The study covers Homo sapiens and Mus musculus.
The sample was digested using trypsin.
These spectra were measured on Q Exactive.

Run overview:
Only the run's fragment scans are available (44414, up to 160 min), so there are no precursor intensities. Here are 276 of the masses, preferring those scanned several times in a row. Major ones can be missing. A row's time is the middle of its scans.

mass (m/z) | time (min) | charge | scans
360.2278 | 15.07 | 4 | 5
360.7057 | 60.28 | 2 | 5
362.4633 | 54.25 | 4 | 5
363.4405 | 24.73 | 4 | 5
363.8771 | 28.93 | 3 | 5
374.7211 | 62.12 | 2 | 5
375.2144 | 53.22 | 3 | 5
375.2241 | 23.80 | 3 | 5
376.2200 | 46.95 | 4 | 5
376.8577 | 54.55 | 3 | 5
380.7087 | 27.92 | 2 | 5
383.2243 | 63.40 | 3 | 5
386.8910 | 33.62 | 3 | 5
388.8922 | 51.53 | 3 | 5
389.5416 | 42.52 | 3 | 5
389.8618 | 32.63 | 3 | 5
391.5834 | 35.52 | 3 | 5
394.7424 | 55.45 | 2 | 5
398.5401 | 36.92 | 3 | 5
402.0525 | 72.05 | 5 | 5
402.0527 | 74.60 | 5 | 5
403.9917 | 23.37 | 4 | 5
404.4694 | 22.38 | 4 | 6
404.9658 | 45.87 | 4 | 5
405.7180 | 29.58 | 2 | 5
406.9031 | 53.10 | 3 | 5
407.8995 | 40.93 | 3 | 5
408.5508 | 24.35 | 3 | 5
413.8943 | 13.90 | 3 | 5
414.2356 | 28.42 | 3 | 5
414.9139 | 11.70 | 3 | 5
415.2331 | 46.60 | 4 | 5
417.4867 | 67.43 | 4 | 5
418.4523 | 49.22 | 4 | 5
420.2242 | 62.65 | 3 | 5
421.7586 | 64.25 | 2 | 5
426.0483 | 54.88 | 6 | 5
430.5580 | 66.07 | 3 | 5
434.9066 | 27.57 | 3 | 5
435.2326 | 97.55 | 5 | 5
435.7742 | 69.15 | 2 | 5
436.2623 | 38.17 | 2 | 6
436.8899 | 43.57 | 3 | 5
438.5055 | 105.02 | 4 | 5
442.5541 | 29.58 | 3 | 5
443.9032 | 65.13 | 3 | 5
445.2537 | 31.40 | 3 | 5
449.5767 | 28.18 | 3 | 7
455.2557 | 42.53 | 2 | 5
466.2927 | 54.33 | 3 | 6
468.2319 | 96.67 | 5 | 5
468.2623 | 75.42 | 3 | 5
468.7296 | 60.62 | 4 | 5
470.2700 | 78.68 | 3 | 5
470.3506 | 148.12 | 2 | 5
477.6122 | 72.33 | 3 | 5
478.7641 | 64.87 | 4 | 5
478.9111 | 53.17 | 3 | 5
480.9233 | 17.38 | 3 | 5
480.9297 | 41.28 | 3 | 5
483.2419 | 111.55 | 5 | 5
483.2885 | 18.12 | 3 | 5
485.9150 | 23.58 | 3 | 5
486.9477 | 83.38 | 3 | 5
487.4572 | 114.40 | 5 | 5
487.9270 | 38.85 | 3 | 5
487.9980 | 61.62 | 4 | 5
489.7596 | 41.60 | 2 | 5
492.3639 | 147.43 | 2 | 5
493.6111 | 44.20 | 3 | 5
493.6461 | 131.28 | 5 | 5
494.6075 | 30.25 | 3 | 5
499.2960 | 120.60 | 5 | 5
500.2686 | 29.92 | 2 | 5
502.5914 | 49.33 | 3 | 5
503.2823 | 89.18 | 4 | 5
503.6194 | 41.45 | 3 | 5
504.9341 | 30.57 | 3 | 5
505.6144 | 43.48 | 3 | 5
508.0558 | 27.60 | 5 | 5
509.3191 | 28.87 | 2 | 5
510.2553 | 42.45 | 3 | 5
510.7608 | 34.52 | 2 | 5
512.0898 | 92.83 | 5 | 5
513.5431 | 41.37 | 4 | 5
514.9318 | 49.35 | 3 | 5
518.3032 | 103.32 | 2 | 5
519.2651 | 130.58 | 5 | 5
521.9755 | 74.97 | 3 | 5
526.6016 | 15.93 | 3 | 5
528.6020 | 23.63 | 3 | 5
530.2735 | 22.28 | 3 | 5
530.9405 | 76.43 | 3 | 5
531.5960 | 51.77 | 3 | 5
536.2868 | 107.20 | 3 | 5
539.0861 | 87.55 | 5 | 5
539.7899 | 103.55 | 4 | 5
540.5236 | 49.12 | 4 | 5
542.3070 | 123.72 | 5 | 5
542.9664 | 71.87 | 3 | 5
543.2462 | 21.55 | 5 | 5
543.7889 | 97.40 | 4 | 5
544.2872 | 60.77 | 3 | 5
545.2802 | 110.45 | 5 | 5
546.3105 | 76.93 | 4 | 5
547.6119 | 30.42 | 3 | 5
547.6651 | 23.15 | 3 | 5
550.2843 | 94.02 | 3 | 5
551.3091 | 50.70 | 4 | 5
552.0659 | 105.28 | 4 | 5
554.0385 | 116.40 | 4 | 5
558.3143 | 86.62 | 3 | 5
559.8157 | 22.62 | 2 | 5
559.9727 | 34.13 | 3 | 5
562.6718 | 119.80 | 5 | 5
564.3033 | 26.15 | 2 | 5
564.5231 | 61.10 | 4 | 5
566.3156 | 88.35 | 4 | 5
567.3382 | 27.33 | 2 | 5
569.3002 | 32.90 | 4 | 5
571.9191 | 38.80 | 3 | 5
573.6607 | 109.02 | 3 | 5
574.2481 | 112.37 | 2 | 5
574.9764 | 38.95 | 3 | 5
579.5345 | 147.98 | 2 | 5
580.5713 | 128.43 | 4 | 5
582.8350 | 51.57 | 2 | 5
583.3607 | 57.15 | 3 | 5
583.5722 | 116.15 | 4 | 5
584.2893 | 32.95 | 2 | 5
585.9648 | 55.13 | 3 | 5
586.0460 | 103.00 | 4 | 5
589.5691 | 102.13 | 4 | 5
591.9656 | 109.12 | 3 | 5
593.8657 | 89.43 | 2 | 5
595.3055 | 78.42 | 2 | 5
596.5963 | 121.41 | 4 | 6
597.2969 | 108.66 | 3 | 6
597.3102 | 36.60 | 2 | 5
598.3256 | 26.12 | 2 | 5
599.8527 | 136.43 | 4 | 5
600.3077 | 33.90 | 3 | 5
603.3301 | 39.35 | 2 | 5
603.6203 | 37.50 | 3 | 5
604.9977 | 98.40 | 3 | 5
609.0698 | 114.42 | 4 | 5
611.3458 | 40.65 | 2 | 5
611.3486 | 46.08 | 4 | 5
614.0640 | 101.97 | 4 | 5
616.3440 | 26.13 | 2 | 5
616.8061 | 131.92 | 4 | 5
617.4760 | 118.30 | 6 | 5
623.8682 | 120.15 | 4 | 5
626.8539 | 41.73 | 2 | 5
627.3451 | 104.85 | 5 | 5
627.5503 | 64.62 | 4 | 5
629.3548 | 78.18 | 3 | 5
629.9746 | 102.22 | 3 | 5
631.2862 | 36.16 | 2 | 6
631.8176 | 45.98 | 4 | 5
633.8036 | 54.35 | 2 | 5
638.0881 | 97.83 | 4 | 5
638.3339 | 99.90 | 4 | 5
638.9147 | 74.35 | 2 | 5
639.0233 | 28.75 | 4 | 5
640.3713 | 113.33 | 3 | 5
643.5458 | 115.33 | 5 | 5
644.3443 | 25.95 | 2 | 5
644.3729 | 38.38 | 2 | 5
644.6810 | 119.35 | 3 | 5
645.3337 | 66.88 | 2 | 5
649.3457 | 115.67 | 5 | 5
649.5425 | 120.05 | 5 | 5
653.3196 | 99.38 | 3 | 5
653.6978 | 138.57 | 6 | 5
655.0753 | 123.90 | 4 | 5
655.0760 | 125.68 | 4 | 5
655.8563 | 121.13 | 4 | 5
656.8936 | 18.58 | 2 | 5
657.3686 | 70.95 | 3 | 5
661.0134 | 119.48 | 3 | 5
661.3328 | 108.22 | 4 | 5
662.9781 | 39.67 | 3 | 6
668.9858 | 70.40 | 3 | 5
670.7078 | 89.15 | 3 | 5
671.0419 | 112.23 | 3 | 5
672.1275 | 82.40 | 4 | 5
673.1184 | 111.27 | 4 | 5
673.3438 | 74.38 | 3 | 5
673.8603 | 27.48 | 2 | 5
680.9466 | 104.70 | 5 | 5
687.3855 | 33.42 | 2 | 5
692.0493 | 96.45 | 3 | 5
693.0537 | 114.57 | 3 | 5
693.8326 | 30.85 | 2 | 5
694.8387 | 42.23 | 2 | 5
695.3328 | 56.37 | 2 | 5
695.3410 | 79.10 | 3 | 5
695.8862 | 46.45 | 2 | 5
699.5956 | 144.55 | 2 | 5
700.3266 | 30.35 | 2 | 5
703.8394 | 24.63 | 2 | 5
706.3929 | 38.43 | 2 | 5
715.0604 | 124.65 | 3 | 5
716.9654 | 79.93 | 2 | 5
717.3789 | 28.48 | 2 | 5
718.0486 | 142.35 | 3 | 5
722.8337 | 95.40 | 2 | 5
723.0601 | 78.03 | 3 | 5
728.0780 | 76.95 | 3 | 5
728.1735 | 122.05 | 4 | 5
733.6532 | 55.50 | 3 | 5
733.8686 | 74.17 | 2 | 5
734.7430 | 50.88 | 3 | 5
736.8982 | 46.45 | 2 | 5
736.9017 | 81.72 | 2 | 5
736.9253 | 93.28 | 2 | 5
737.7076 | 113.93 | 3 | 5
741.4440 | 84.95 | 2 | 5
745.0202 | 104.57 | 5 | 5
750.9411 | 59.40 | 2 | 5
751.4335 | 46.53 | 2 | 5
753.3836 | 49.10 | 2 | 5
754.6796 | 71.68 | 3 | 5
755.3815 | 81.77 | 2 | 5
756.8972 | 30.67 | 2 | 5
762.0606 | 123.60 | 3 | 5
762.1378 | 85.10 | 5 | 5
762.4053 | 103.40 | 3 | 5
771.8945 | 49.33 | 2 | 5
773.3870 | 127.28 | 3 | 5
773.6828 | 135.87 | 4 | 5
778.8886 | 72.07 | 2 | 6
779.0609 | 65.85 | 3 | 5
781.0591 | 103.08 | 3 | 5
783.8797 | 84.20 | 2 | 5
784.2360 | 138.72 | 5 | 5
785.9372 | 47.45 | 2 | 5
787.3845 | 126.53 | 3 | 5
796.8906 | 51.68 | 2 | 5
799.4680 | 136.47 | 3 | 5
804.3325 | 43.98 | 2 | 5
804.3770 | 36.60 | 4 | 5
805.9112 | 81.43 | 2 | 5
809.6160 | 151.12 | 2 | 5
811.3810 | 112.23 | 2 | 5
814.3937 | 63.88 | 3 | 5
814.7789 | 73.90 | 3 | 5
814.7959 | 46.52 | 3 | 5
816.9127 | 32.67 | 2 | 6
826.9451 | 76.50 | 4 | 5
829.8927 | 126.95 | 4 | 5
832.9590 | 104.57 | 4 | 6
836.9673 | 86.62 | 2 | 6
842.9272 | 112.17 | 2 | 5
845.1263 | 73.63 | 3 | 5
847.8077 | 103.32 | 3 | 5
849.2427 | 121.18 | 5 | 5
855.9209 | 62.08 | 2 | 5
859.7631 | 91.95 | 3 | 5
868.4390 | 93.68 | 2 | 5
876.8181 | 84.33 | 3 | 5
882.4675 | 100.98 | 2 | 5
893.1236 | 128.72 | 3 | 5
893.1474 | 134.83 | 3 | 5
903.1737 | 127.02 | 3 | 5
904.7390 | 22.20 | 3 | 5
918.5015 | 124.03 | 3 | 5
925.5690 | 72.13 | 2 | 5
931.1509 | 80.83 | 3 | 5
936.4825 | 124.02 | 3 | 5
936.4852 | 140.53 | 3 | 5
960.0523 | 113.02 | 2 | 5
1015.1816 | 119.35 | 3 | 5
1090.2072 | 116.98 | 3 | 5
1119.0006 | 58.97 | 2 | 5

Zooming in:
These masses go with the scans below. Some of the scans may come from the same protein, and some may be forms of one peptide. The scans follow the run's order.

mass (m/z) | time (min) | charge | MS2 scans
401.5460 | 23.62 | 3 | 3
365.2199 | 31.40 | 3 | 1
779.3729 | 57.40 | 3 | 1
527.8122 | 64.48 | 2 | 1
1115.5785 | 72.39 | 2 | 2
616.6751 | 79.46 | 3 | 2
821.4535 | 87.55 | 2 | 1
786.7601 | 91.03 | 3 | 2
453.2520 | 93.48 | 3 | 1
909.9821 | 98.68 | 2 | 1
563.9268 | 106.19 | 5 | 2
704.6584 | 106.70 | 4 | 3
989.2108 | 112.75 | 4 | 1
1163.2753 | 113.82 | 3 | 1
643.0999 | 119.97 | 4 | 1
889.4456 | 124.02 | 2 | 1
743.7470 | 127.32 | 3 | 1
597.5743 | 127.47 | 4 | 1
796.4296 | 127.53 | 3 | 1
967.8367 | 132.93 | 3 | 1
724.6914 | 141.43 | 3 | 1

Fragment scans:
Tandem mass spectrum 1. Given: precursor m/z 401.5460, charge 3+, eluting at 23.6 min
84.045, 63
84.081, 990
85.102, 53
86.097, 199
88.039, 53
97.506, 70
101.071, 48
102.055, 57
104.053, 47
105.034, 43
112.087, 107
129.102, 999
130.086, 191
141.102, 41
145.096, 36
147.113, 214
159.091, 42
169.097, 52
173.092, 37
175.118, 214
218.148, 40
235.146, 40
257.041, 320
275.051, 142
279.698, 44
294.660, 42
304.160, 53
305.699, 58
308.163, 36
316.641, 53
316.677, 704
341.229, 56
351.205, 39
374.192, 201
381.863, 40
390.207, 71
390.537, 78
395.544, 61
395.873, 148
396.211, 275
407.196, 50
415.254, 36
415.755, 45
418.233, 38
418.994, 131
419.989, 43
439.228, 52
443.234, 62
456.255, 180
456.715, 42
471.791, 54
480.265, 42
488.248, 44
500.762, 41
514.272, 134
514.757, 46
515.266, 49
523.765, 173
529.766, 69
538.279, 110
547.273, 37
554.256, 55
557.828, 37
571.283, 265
Candidate: RALDDTARER
Match probability: 99%
Other possibilities: n/a
Fragment matches:
m/z 84.045: imm(E-H2O)
m/z 86.097: imm(L/I)
m/z 88.039: imm(D)
m/z 102.055: imm(E)
m/z 112.087: imm(R-NH3)
m/z 175.118: y1
m/z 304.160: y2
m/z 308.163: y5-NH3²⁺
m/z 316.677: y5²⁺
m/z 341.229: b3
m/z 374.192: y6²⁺
m/z 395.544: parent-H2O³⁺
m/z 395.873: parent-NH3³⁺
m/z 439.228: b4-NH3
m/z 443.234: y3-NH3
m/z 456.255: b4
m/z 488.248: y8²⁺
m/z 514.272: y4-NH3
m/z 514.757: b9²⁺
m/z 523.765: y9²⁺
m/z 554.256: b5-NH3
m/z 571.283: b5

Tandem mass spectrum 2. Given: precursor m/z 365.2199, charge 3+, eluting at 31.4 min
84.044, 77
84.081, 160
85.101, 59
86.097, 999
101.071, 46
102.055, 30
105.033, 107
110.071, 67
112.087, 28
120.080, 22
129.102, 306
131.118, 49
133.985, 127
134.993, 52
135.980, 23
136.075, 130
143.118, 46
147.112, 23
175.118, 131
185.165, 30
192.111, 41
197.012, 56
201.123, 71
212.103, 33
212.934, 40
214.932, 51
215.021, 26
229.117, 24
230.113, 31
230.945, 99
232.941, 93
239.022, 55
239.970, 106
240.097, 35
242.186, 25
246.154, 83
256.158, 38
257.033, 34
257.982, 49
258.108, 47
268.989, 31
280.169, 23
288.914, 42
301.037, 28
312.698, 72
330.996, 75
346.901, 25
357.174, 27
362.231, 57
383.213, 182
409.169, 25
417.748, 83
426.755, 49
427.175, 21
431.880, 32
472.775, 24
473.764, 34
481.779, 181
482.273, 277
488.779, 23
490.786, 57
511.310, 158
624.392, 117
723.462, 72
Candidate: IQEVLKHAR
Match probability: 99%
Other possibilities: n/a
Fragment matches:
m/z 84.044: imm(E-H2O)
m/z 84.081: imm(K-NH3)
m/z 86.097: imm(L/I)
m/z 101.071: imm(Q)
m/z 102.055: imm(E)
m/z 110.071: imm(H)
m/z 112.087: imm(R-NH3)
m/z 175.118: y1
m/z 192.111: y3²⁺
m/z 201.123: EV-CO internal
m/z 229.117: EV internal
m/z 230.113: QE-CO internal
m/z 240.097: QE-H2O internal
m/z 242.186: LK internal
m/z 246.154: y2
m/z 256.158: y4²⁺
m/z 258.108: QE internal
m/z 312.698: y5²⁺
m/z 357.174: QEV internal
m/z 362.231: y6²⁺
m/z 383.213: y3
m/z 417.748: y7-H2O²⁺
m/z 426.755: y7²⁺
m/z 481.779: y8-H2O²⁺
m/z 482.273: y8-NH3²⁺
m/z 490.786: y8²⁺
m/z 511.310: y4
m/z 624.392: y5
m/z 723.462: y6

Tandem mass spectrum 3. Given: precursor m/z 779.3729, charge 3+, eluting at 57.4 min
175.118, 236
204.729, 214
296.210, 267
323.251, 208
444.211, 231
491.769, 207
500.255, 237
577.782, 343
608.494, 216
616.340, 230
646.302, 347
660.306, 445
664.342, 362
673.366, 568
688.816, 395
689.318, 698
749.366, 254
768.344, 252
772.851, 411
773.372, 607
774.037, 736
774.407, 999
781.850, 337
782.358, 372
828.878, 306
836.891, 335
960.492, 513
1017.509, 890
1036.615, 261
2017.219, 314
Candidate: no confident match

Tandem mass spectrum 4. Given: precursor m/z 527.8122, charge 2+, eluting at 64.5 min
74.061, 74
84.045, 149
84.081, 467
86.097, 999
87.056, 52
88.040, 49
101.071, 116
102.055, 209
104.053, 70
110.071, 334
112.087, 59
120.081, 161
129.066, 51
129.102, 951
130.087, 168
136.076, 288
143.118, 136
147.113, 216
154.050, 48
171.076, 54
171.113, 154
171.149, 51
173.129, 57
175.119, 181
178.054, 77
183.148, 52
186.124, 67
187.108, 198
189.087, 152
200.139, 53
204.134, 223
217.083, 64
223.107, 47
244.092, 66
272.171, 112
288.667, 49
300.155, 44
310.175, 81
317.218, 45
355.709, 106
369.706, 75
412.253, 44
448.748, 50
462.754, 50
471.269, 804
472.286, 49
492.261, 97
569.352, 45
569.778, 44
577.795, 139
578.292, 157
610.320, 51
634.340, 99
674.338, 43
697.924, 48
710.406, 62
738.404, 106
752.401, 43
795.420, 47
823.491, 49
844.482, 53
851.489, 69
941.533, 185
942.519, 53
Candidate: IPGRQWIGK
Match probability: 98%
Other possibilities: n/a
Fragment matches:
m/z 84.045: imm(Q-NH3)
m/z 84.081: imm(K-NH3)
m/z 86.097: imm(L/I)
m/z 101.071: imm(Q)
m/z 112.087: imm(R-NH3)
m/z 129.102: y1-H2O
m/z 130.087: y1-NH3
m/z 147.113: y1
m/z 183.148: a2
m/z 186.124: y2-H2O
m/z 187.108: y2-NH3
m/z 204.134: y2
m/z 317.218: y3
m/z 369.706: b6²⁺
m/z 462.754: y8-NH3²⁺
m/z 471.269: y8²⁺
m/z 710.406: a6
m/z 738.404: b6
m/z 823.491: a7
m/z 844.482: y7
m/z 851.489: b7
m/z 941.533: y8

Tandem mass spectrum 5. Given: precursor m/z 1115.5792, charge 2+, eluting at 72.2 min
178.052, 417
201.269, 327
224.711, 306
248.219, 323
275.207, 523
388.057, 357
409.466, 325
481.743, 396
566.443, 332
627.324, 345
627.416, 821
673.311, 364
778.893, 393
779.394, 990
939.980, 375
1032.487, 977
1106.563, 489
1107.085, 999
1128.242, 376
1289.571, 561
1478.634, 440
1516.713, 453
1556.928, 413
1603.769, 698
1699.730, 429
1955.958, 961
Candidate: TRELQSMADQEQVSPAAIKK
Match probability: 90%
Other possibilities: n/a
Fragment matches:
m/z 275.207: y2
m/z 627.416: y6
m/z 1032.487: b9
m/z 1106.563: parent-H2O²⁺
m/z 1107.085: parent-NH3²⁺
m/z 1289.571: b11
m/z 1516.713: b13
m/z 1603.769: b14
m/z 1955.958: b18

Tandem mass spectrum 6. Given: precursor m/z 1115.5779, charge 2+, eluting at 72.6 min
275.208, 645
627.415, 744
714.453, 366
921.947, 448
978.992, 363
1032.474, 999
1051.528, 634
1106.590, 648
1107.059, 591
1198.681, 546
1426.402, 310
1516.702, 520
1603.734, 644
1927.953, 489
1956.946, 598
The same precursor as scan 5 and at about the same time. The peaks in common include that scan's b9, b13, b14, y2 and y6.
Candidate: TRELQSMADQEQVSPAAIKK
Match probability: 90%
Other possibilities: n/a
Fragment matches:
m/z 275.208: y2
m/z 627.415: y6
m/z 714.453: y7
m/z 921.947: b17²⁺
m/z 1032.474: b9
m/z 1106.590: parent-H2O²⁺
m/z 1107.059: parent-NH3²⁺
m/z 1198.681: y11
m/z 1516.702: b13
m/z 1603.734: b14

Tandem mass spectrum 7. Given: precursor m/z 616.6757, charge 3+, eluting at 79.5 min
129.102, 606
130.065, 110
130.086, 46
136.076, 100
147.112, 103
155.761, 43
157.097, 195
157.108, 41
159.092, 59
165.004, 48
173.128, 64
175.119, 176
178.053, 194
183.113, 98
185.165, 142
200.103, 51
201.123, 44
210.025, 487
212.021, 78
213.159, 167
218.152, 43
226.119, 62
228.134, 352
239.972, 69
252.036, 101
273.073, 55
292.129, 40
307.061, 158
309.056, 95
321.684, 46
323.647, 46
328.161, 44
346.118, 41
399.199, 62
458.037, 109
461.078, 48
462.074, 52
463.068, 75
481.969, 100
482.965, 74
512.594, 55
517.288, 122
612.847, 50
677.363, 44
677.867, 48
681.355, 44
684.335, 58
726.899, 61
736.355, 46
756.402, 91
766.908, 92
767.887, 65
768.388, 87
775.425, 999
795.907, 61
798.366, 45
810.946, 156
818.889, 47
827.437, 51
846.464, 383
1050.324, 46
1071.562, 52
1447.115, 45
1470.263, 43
Candidate: GVAAPVERAQLGGPELQR
Match probability: 99%
Other possibilities: n/a
Fragment matches:
m/z 129.102: a2
m/z 157.097: b2
m/z 157.108: y1-H2O
m/z 175.119: y1
m/z 200.103: AQ internal
m/z 228.134: b3
m/z 321.684: y5²⁺
m/z 612.847: y11²⁺
m/z 677.363: y12²⁺
m/z 677.867: y12²⁺+i
m/z 726.899: y13²⁺
m/z 756.402: y7
m/z 766.908: y14-NH3²⁺
m/z 775.425: y14²⁺
m/z 810.946: y15²⁺
m/z 846.464: y16²⁺

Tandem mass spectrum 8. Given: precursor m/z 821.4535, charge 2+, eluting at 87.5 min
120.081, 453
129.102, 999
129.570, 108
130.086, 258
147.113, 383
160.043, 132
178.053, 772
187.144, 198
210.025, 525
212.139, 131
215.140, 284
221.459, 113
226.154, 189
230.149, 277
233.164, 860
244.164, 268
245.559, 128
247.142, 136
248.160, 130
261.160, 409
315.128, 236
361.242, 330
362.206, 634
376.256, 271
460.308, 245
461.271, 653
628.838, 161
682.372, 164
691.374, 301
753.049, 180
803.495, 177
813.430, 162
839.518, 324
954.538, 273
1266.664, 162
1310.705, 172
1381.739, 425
Candidate: FIADQLDHLNVTKK
Match probability: 90%
Other possibilities: n/a
Fragment matches:
m/z 120.081: imm(F)
m/z 129.102: y1-H2O
m/z 130.086: y1-NH3
m/z 147.113: y1
m/z 233.164: a2
m/z 261.160: b2
m/z 315.128: ADQ internal
m/z 376.256: y3
m/z 682.372: y12-H2O²⁺
m/z 691.374: y12²⁺
m/z 839.518: y7
m/z 954.538: y8
m/z 1310.705: y11
m/z 1381.739: y12

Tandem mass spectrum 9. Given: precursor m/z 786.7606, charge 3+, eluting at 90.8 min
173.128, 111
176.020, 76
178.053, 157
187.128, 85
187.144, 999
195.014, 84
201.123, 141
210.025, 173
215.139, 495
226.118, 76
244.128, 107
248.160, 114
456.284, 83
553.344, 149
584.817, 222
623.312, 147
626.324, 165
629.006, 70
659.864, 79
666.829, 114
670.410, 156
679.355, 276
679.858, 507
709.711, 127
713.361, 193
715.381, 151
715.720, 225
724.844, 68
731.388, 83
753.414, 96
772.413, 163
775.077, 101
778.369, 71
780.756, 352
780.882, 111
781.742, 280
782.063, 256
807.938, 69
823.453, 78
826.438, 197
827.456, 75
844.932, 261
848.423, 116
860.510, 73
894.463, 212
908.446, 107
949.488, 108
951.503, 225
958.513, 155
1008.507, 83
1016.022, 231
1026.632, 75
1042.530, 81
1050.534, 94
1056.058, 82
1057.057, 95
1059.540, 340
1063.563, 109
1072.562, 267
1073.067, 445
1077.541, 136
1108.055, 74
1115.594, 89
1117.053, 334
Candidate: unknown

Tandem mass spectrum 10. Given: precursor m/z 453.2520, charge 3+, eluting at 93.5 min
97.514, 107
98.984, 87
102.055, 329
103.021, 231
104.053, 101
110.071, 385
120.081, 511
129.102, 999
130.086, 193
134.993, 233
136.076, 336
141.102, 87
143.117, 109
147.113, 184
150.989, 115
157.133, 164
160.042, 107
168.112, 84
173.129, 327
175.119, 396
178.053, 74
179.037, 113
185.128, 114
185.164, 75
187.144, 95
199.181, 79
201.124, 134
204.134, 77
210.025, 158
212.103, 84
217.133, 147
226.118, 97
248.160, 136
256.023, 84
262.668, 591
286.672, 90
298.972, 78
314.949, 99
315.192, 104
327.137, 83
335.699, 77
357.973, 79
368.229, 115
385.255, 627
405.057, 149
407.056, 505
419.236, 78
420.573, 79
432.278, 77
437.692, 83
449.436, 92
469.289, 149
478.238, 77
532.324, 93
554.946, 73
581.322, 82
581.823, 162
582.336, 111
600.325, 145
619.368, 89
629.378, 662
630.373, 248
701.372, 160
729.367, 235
Candidate: ALRQMEPFPLR
Match probability: 99%
Other possibilities: n/a
Fragment matches:
m/z 102.055: imm(E)
m/z 104.053: imm(M)
m/z 120.081: imm(F)
m/z 157.133: a2
m/z 175.119: y1
m/z 185.128: b2
m/z 315.192: y5²⁺
m/z 368.229: y3-NH3
m/z 385.255: y3
m/z 469.289: b4
m/z 478.238: b8-H2O²⁺
m/z 532.324: y4
m/z 600.325: b5
m/z 629.378: y5
m/z 701.372: a6
m/z 729.367: b6

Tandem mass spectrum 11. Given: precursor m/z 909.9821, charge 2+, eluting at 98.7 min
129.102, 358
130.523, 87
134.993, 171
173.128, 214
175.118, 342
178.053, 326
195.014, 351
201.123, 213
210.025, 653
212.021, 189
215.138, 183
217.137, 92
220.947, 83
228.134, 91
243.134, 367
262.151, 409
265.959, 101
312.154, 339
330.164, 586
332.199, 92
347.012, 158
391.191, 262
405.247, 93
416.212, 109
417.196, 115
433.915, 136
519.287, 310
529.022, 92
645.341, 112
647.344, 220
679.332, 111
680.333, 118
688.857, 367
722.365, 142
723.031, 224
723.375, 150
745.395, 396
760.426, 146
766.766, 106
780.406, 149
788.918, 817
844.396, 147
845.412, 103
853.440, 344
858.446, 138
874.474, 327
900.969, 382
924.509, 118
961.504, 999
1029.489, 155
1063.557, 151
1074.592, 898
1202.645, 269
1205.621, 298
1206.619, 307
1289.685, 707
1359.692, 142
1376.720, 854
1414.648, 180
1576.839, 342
Candidate: IESLSSQLSNLQKESR
Match probability: 99%
Other possibilities: n/a
Fragment matches:
m/z 173.128: SL-CO internal
m/z 175.118: y1
m/z 201.123: SL internal
m/z 215.138: a2
m/z 228.134: NL internal
m/z 243.134: b2
m/z 262.151: y2
m/z 312.154: b3-H2O
m/z 330.164: b3
m/z 391.191: y3
m/z 416.212: LSSQ internal
m/z 417.196: ESLS internal
m/z 519.287: y4
m/z 645.341: y11²⁺
m/z 647.344: y5
m/z 688.857: y12²⁺
m/z 745.395: y13²⁺
m/z 760.426: y6
m/z 780.406: y14-NH3²⁺
m/z 788.918: y14²⁺
m/z 853.440: y15²⁺
m/z 858.446: b8
m/z 874.474: y7
m/z 900.969: parent-H2O²⁺
m/z 961.504: y8
m/z 1074.592: y9
m/z 1202.645: y10
m/z 1289.685: y11
m/z 1359.692: y12-NH3
m/z 1376.720: y12
m/z 1576.839: y14

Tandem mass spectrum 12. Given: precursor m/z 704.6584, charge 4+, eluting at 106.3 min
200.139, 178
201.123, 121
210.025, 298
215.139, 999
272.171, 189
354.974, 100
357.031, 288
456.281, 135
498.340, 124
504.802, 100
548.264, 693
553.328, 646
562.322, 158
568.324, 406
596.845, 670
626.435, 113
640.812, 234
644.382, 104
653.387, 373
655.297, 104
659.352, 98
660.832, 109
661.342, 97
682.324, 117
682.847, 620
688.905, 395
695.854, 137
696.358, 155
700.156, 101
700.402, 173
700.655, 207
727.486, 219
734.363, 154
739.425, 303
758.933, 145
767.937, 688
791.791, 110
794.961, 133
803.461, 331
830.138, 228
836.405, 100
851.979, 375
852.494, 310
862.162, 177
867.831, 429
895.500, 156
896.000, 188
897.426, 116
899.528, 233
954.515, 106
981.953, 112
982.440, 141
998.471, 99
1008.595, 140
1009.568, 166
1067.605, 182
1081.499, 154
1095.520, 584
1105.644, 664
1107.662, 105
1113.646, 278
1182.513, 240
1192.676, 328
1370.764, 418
Candidate: TILDKVKLDSPAGTALSPSGHTKLLPR
Match probability: 99%
Other possibilities: n/a
Fragment matches:
m/z 201.123: LS internal
m/z 215.139: b2
m/z 272.171: y2
m/z 456.281: LDKV internal
m/z 498.340: y4
m/z 504.802: y9²⁺
m/z 553.328: y10²⁺
m/z 568.324: y17³⁺
m/z 596.845: y11²⁺
m/z 626.435: y5
m/z 644.382: y12-H2O²⁺
m/z 653.387: y12²⁺
m/z 688.905: y13²⁺
m/z 700.156: parent-H2O⁴⁺
m/z 700.402: parent-NH3⁴⁺
m/z 700.655: parent-NH3⁴⁺+i
m/z 727.486: y6
m/z 739.425: y14²⁺
m/z 758.933: y15-H2O²⁺
m/z 767.937: y15²⁺
m/z 791.791: y23³⁺
m/z 803.461: y16²⁺
m/z 830.138: y24³⁺
m/z 851.979: y17²⁺
m/z 867.831: y25³⁺
m/z 895.500: y18²⁺
m/z 896.000: b18-NH3²⁺
m/z 1008.595: y9
m/z 1009.568: y20²⁺
m/z 1105.644: y10
m/z 1113.646: b10
m/z 1192.676: y11

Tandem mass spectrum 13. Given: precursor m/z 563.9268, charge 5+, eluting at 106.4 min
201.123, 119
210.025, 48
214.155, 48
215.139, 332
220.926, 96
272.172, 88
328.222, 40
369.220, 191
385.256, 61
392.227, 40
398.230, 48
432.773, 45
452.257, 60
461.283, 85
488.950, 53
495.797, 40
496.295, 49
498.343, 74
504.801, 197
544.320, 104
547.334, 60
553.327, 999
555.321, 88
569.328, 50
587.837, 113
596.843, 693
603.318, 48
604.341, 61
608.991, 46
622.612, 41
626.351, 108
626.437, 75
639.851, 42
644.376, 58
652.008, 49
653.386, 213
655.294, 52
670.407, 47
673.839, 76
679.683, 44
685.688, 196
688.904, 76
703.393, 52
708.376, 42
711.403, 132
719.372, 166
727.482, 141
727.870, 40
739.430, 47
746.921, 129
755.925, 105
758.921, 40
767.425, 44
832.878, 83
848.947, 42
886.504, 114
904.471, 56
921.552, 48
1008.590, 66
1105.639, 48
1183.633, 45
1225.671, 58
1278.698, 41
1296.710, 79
The same neutral mass as scan 12, in a different charge state and at about the same time. The peaks in common include that scan's y9, y9²⁺, y10, y10²⁺, y11²⁺, y12²⁺, y13²⁺ and y14²⁺.
Candidate: TILDKVKLDSPAGTALSPSGHTKLLPR
Match probability: 99%
Other possibilities: n/a
Fragment matches:
m/z 201.123: LS internal
m/z 215.139: b2
m/z 272.172: y2
m/z 328.222: b3
m/z 369.220: y10³⁺
m/z 385.256: y3
m/z 398.230: y11³⁺
m/z 432.773: y7²⁺
m/z 461.283: y8²⁺
m/z 495.797: y9-H2O²⁺
m/z 496.295: y9-NH3²⁺
m/z 498.343: y4
m/z 504.801: y9²⁺
m/z 544.320: y10-H2O²⁺
m/z 553.327: y10²⁺
m/z 587.837: y11-H2O²⁺
m/z 596.843: y11²⁺
m/z 626.437: y5
m/z 644.376: y12-H2O²⁺
m/z 653.386: y12²⁺
m/z 670.407: b6
m/z 688.904: y13²⁺
m/z 711.403: b14-H2O²⁺
m/z 727.482: y6
m/z 739.430: y14²⁺
m/z 746.921: b15-H2O²⁺
m/z 755.925: b15²⁺
m/z 758.921: y15-H2O²⁺
m/z 886.504: y18-H2O²⁺
m/z 921.552: y8
m/z 1008.590: y9
m/z 1105.639: y10

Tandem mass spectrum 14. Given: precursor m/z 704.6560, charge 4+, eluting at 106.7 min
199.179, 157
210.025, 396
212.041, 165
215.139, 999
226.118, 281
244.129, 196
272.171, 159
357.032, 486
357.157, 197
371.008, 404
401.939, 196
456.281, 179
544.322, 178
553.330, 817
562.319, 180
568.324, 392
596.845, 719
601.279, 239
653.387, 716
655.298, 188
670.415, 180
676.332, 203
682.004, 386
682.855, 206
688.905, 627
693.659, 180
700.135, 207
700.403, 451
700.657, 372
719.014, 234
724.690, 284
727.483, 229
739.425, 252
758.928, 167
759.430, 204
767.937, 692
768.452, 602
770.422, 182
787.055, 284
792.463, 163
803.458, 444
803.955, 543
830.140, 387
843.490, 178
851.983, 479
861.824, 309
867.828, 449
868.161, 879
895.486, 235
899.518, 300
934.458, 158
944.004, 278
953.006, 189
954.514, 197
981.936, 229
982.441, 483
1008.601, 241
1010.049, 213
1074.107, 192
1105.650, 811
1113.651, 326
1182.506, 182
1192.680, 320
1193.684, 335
Same neutral mass as scan 13, at another charge and at about the same time. Shared peaks include that scan's y6, y9, y10, y10²⁺, y11²⁺, y12²⁺, y13²⁺ and y14²⁺.
Candidate: TILDKVKLDSPAGTALSPSGHTKLLPR
Match probability: 99%
Other possibilities: n/a
Fragment matches:
m/z 215.139: b2
m/z 226.118: PAG internal
m/z 244.129: DK internal
m/z 272.171: y2
m/z 456.281: LDKV internal
m/z 544.322: y10-H2O²⁺
m/z 553.330: y10²⁺
m/z 568.324: y17³⁺
m/z 596.845: y11²⁺
m/z 653.387: y12²⁺
m/z 670.415: b6
m/z 688.905: y13²⁺
m/z 700.403: parent-NH3⁴⁺
m/z 700.657: parent-NH3⁴⁺+i
m/z 727.483: y6
m/z 739.425: y14²⁺
m/z 758.928: y15-H2O²⁺
m/z 759.430: y15-NH3²⁺
m/z 767.937: y15²⁺
m/z 803.458: y16²⁺
m/z 803.955: b16-NH3²⁺
m/z 830.140: y24³⁺
m/z 851.983: y17²⁺
m/z 867.828: y25³⁺
m/z 868.161: y25³⁺+i
m/z 944.004: y19-H2O²⁺
m/z 953.006: y19²⁺
m/z 1008.601: y9
m/z 1105.650: y10
m/z 1113.651: b10
m/z 1192.680: y11
m/z 1193.684: b11-NH3

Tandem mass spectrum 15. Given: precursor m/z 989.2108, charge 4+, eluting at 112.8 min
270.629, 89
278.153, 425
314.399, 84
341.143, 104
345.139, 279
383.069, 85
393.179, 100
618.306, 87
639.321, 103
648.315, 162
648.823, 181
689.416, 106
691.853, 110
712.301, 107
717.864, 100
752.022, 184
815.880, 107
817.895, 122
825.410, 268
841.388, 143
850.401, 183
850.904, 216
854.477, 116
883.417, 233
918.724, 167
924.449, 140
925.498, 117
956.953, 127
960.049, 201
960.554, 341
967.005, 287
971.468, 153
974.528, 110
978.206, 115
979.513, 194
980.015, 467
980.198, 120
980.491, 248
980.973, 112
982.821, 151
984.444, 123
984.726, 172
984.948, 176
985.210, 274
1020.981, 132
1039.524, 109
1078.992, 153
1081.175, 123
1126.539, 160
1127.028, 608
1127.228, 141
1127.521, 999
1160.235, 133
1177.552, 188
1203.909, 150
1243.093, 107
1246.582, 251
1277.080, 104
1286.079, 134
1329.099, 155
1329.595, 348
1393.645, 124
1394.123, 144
Candidate: SQEMVHLVNKESSETPDQFMTADETRNLQNVDMK picked at isotope +2
Match probability: 85%
Other possibilities: n/a
Fragment matches:
m/z 278.153: y2
m/z 345.139: b3
m/z 393.179: y3
m/z 639.321: b11-H2O²⁺
m/z 648.315: b11²⁺
m/z 648.823: b11²⁺+i
m/z 691.853: b12²⁺
m/z 712.301: b6
m/z 817.895: y14²⁺
m/z 841.388: b15-H2O²⁺
m/z 850.401: b15²⁺
m/z 850.904: b15²⁺+i
m/z 883.417: y15²⁺
m/z 924.449: b8
m/z 956.953: y16²⁺
m/z 984.444: parent-NH3⁴⁺
m/z 1020.981: y17²⁺
m/z 1126.539: y29³⁺
m/z 1127.028: y19²⁺
m/z 1127.521: y19²⁺+i
m/z 1177.552: y20²⁺
m/z 1277.080: y22-NH3²⁺
m/z 1329.099: y23²⁺
m/z 1329.595: y23²⁺+i

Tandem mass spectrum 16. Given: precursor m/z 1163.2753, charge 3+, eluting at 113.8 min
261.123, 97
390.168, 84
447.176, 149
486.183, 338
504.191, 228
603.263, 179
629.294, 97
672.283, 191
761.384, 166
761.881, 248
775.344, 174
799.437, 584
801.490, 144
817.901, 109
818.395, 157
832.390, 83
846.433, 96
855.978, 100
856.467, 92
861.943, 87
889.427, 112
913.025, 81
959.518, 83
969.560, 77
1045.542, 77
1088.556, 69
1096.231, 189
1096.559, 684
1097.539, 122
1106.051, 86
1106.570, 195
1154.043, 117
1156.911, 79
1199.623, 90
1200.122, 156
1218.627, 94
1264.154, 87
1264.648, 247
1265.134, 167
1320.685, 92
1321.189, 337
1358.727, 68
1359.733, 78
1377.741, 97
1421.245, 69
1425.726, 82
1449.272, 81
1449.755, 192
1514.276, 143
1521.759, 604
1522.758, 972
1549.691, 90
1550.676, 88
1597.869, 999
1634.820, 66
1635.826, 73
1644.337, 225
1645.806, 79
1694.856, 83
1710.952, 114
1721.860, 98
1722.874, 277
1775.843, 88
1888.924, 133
Candidate: AKVYEGSILEADC[+57.0215]DILIPAASEKQLTKSNAPR
Match probability: 90%
Other possibilities: n/a
Fragment matches:
m/z 799.437: y15²⁺
m/z 855.978: y16²⁺
m/z 889.427: b16²⁺
m/z 1199.623: y22²⁺
m/z 1200.122: y22²⁺+i
m/z 1264.154: y23²⁺
m/z 1264.648: y23²⁺+i
m/z 1320.685: y24²⁺
m/z 1358.727: y12
m/z 1359.733: y12+i
m/z 1449.272: y27²⁺
m/z 1597.869: y15
m/z 1635.826: y30-H2O²⁺
m/z 1710.952: y16

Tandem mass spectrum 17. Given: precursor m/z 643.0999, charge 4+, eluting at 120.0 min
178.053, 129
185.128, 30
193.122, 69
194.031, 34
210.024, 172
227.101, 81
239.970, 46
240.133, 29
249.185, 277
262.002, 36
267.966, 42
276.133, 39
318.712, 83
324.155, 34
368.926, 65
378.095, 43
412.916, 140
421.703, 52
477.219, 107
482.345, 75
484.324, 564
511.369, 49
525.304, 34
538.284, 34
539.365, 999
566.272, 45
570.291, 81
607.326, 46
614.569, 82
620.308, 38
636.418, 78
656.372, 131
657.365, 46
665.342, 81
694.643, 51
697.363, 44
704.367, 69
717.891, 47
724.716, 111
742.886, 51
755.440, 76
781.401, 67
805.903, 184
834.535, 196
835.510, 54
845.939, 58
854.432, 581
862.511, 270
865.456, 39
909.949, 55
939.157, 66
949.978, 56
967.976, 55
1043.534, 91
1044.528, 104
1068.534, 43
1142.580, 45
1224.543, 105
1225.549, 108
Candidate: RLVLGPPEPPFSHVC[+57.0215]QVGDPVLR
Match probability: 90%
Other possibilities: n/a
Fragment matches:
m/z 227.101: PE internal
m/z 318.712: b6²⁺
m/z 324.155: PPE internal
m/z 482.345: b4
m/z 484.324: y4
m/z 511.369: a5
m/z 539.365: b5
m/z 566.272: PPFSH internal
m/z 636.418: b6
m/z 656.372: y6
m/z 665.342: PPFSHV internal
m/z 755.440: y7
m/z 805.903: y14²⁺
m/z 854.432: y15²⁺
m/z 862.511: b8
m/z 909.949: y16-H2O²⁺
m/z 1043.534: y9
m/z 1044.528: y19²⁺

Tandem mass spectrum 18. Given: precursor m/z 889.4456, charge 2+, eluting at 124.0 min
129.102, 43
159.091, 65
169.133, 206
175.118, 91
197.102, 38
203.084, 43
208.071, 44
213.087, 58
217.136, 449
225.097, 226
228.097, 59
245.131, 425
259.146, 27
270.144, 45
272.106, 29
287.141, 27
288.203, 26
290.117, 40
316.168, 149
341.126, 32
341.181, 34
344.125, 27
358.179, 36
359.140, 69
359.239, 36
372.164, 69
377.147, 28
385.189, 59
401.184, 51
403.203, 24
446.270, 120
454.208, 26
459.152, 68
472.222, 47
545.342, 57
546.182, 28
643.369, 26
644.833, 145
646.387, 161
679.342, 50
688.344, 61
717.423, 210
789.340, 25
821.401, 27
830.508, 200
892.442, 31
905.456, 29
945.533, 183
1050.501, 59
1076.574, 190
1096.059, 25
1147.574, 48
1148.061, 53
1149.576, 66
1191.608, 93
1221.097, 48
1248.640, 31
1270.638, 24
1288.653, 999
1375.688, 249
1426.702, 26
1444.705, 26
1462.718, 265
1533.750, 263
Candidate: IMASSPDMDLATVSALR
Match probability: 99%
Other possibilities: n/a
Fragment matches:
m/z 175.118: y1
m/z 203.084: MA internal
m/z 213.087: PD internal
m/z 217.136: a2
m/z 245.131: b2
m/z 272.106: MAS-H2O internal
m/z 288.203: y2
m/z 290.117: MAS internal
m/z 316.168: b3
m/z 344.125: PDM internal
m/z 359.239: y3
m/z 377.147: MASS internal
m/z 385.189: b4-H2O
m/z 403.203: b4
m/z 446.270: y4
m/z 459.152: PDMD internal
m/z 472.222: b5-H2O
m/z 545.342: y5
m/z 644.833: y12²⁺
m/z 646.387: y6
m/z 679.342: y13-H2O²⁺
m/z 688.344: y13²⁺
m/z 717.423: y7
m/z 830.508: y8
m/z 945.533: y9
m/z 1076.574: y10
m/z 1191.608: y11
m/z 1270.638: y12-H2O
m/z 1288.653: y12
m/z 1375.688: y13
m/z 1444.705: y14-H2O
m/z 1462.718: y14
m/z 1533.750: y15

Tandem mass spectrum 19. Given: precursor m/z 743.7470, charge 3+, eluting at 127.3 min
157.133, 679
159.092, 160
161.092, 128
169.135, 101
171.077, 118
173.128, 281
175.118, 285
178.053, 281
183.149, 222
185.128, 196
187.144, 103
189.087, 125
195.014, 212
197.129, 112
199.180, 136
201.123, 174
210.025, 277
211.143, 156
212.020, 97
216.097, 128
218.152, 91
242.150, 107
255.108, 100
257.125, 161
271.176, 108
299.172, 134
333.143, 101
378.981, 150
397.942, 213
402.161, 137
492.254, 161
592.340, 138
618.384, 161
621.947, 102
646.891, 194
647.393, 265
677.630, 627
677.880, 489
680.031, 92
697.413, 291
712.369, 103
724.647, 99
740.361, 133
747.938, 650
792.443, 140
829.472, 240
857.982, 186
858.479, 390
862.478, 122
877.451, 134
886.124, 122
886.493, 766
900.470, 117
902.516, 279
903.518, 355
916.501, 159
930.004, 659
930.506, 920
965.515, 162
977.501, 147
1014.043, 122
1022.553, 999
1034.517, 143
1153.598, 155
Candidate: ALGGASGGYTTGPGPLVSLLRQR picked at isotope +1
Match probability: 99%
Other possibilities: n/a
Fragment matches:
m/z 157.133: a2
m/z 175.118: y1
m/z 185.128: b2
m/z 216.097: GAS internal
m/z 242.150: b3
m/z 271.176: a4
m/z 299.172: b4
m/z 618.384: y11²⁺
m/z 646.891: y12²⁺
m/z 647.393: y12²⁺+i
m/z 697.413: y13²⁺
m/z 747.938: y14²⁺
m/z 829.472: y15²⁺
m/z 857.982: y16²⁺
m/z 858.479: y16²⁺+i
m/z 886.493: y17²⁺
m/z 930.004: y18²⁺
m/z 930.506: y18²⁺+i
m/z 965.515: y19²⁺
m/z 1014.043: y21-NH3²⁺
m/z 1022.553: y21²⁺

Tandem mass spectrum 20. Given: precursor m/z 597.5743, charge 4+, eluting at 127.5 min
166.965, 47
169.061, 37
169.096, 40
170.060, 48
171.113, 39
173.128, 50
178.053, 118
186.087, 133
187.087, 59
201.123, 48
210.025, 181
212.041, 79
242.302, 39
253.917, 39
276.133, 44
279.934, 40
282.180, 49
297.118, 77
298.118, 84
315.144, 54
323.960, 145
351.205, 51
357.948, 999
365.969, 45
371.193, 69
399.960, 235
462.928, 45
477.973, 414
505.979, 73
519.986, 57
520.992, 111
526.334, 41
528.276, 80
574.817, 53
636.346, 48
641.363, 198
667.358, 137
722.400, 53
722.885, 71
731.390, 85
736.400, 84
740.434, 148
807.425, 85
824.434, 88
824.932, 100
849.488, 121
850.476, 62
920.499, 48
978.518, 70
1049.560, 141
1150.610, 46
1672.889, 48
Candidate: DKGLGGLVWQGQVAELTTQMKK
Match probability: 90%
Other possibilities: n/a
Fragment matches:
m/z 528.276: b6
m/z 574.817: y10²⁺
m/z 641.363: b7
m/z 667.358: y12²⁺
m/z 722.885: y13-NH3²⁺
m/z 731.390: y13²⁺
m/z 736.400: y6
m/z 740.434: b8
m/z 824.434: y14²⁺
m/z 824.932: y14²⁺+i
m/z 849.488: y7
m/z 978.518: y8
m/z 1049.560: y9

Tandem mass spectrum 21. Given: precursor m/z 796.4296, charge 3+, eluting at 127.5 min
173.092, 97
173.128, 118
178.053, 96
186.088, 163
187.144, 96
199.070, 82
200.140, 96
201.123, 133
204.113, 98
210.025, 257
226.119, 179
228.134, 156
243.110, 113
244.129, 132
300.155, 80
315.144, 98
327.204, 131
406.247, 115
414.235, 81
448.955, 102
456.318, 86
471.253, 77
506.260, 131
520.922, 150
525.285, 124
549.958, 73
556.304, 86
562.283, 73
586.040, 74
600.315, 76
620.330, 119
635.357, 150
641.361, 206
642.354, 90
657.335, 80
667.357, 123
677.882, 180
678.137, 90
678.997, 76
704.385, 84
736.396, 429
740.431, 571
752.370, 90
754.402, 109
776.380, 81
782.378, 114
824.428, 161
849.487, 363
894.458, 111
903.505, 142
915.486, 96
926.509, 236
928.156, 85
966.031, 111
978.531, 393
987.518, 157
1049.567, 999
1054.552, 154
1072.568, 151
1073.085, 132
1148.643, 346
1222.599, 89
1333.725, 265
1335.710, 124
Same neutral mass as scan 20, at another charge and at about the same time. Recurring here: that scan's b7, b8, y6, y7, y8, y9, y12²⁺ and y14²⁺.
Candidate: DKGLGGLVWQGQVAELTTQMKK
Match probability: 99%
Other possibilities: n/a
Fragment matches:
m/z 186.088: QG internal
m/z 200.140: QV-CO internal
m/z 226.119: b2-H2O
m/z 228.134: QV internal
m/z 244.129: b2
m/z 300.155: VAE internal
m/z 315.144: WQ internal
m/z 327.204: GGLV internal
m/z 406.247: y3
m/z 414.235: b4
m/z 471.253: b5
m/z 525.285: y9²⁺
m/z 556.304: b11²⁺
m/z 620.330: b12²⁺
m/z 635.357: y5
m/z 641.361: b7
m/z 667.357: y12²⁺
m/z 736.396: y6
m/z 740.431: b8
m/z 824.428: y14²⁺
m/z 849.487: y7
m/z 926.509: b9
m/z 978.531: y8
m/z 987.518: y18²⁺
m/z 1049.567: y9
m/z 1054.552: b10
m/z 1072.568: y20²⁺
m/z 1148.643: y10
m/z 1222.599: b12-NH3
m/z 1333.725: y12

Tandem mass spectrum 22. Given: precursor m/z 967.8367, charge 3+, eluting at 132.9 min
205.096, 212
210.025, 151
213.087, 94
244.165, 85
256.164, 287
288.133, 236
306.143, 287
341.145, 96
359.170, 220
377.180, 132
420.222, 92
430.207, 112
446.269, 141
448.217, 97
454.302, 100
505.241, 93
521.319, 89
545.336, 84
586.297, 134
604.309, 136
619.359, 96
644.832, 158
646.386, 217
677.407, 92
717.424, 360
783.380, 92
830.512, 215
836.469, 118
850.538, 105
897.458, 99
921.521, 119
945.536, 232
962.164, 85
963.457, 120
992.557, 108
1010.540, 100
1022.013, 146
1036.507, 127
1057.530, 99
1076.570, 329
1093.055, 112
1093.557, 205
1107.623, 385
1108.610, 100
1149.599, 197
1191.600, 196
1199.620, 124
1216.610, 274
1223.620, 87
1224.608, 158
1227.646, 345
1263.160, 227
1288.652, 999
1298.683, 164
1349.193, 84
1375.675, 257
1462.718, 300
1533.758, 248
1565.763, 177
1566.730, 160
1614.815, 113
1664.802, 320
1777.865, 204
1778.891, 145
Compared with scan 18, the neutral mass is about 1123.61 Da heavier. The peaks in common include scan 18's y9, y10, y11, y12, y12²⁺, y13, y14 and y15.
Candidate: GFTAAGVLAAHKIMASSPDMDLATVSALR
Match probability: 99%
Other possibilities: n/a
Fragment matches:
m/z 205.096: b2
m/z 213.087: PD internal
m/z 256.164: LAA internal
m/z 288.133: b3-H2O
m/z 306.143: b3
m/z 359.170: b4-H2O
m/z 377.180: b4
m/z 420.222: a5
m/z 430.207: b5-H2O
m/z 446.269: y4
m/z 448.217: b5
m/z 505.241: b6
m/z 545.336: y5
m/z 586.297: b7-H2O
m/z 604.309: b7
m/z 619.359: b13²⁺
m/z 644.832: y12²⁺
m/z 646.386: y6
m/z 717.424: y7
m/z 830.512: y8
m/z 945.536: y9
m/z 962.164: parent-NH3³⁺
m/z 1022.013: y19²⁺
m/z 1036.507: b21²⁺
m/z 1057.530: y20²⁺
m/z 1076.570: y10
m/z 1093.055: b22²⁺
m/z 1093.557: b22²⁺+i
m/z 1149.599: y22²⁺
m/z 1191.600: y11
m/z 1227.646: y24²⁺
m/z 1263.160: y25²⁺
m/z 1288.652: y12
m/z 1298.683: y26²⁺
m/z 1349.193: y27²⁺
m/z 1375.675: y13
m/z 1462.718: y14
m/z 1533.758: y15
m/z 1664.802: y16
m/z 1777.865: y17

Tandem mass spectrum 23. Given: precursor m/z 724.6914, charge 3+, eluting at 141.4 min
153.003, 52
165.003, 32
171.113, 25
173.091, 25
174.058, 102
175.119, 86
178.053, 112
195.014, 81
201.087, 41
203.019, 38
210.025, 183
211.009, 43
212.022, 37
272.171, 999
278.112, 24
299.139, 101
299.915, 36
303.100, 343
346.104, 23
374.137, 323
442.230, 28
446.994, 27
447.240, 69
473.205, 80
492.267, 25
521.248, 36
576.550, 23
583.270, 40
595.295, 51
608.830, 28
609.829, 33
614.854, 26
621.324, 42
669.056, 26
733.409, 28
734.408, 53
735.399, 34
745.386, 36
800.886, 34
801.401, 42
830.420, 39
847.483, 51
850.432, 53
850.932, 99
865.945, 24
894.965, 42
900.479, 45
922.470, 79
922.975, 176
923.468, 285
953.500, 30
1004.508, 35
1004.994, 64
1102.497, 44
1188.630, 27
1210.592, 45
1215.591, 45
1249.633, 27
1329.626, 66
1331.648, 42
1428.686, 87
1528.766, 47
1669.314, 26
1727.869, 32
Candidate: [+42.0106]-MEAVVNLYQEVMKHADPR
Match probability: 99%
Other possibilities: n/a
Fragment matches:
m/z 171.113: AV internal
m/z 173.091: EA-CO internal
m/z 174.058: b1
m/z 175.119: y1
m/z 201.087: EA internal
m/z 272.171: y2
m/z 303.100: b2
m/z 374.137: b3
m/z 473.205: b4
m/z 595.295: y5
m/z 850.432: y14²⁺
m/z 850.932: y14²⁺+i
m/z 953.500: y8
m/z 1210.592: y10

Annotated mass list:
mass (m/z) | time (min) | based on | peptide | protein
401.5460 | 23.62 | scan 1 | RALDDTARER | LMNB1
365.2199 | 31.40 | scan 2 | IQEVLKHAR | MRPL20
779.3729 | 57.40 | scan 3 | unlabelled | -
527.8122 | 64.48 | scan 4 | IPGRQWIGK | MRPL57
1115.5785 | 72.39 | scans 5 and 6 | TRELQSMADQEQVSPAAIKK | PYCR1
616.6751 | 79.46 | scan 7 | GVAAPVERAQLGGPELQR | PDF
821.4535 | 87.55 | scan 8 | FIADQLDHLNVTKK | MRPL57
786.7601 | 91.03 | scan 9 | unlabelled | -
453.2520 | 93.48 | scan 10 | ALRQMEPFPLR | PDF
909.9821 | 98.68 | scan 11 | IESLSSQLSNLQKESR | LMNB1
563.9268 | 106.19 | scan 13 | TILDKVKLDSPAGTALSPSGHTKLLPR | PYCR1
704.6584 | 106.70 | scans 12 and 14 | TILDKVKLDSPAGTALSPSGHTKLLPR | PYCR1
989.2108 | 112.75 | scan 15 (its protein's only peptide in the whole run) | SQEMVHLVNKESSETPDQFMTADETRNLQNVDMK picked at isotope +2 | CD44 (rests on one peptide)
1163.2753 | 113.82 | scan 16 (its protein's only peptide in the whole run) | AKVYEGSILEADC[+57.0215]DILIPAASEKQLTKSNAPR | Glud1 (rests on one peptide)
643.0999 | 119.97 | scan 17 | RLVLGPPEPPFSHVC[+57.0215]QVGDPVLR | PDF
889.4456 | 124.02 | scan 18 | IMASSPDMDLATVSALR | PYCR1
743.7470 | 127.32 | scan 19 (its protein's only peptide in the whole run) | ALGGASGGYTTGPGPLVSLLRQR picked at isotope +1 | GCAT (rests on one peptide)
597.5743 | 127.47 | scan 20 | DKGLGGLVWQGQVAELTTQMKK | RBFA
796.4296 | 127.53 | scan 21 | DKGLGGLVWQGQVAELTTQMKK | RBFA
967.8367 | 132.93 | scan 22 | GFTAAGVLAAHKIMASSPDMDLATVSALR | PYCR1
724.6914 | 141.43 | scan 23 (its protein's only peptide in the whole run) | [+42.0106]-MEAVVNLYQEVMKHADPR | ELOVL1 (rests on one peptide)

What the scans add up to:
- Scans 1 and 11: 2 peptides of Lamin-B1 (LMNB1, P20700). These scans cover residues 91-100 and 300-315 of its 586 residues.
- Scans 4 and 8: 2 peptides of Large ribosomal subunit protein mL63 (MRPL57, Q9BQC6). These scans cover residues 12-20 and 87-100 of its 102 residues.
- Scans 5, 6, 12, 13, 14, 18 and 22: 4 peptides of Pyrroline-5-carboxylate reductase 1, mitochondrial (PYCR1, P32322). These scans cover residues 18-46 and 265-311 of its 319 residues.
- Scans 7, 10 and 17: 3 peptides of Peptide deformylase, mitochondrial (PDF, Q9HBH1). These scans cover residues 54-94 and 141-151 of its 243 residues.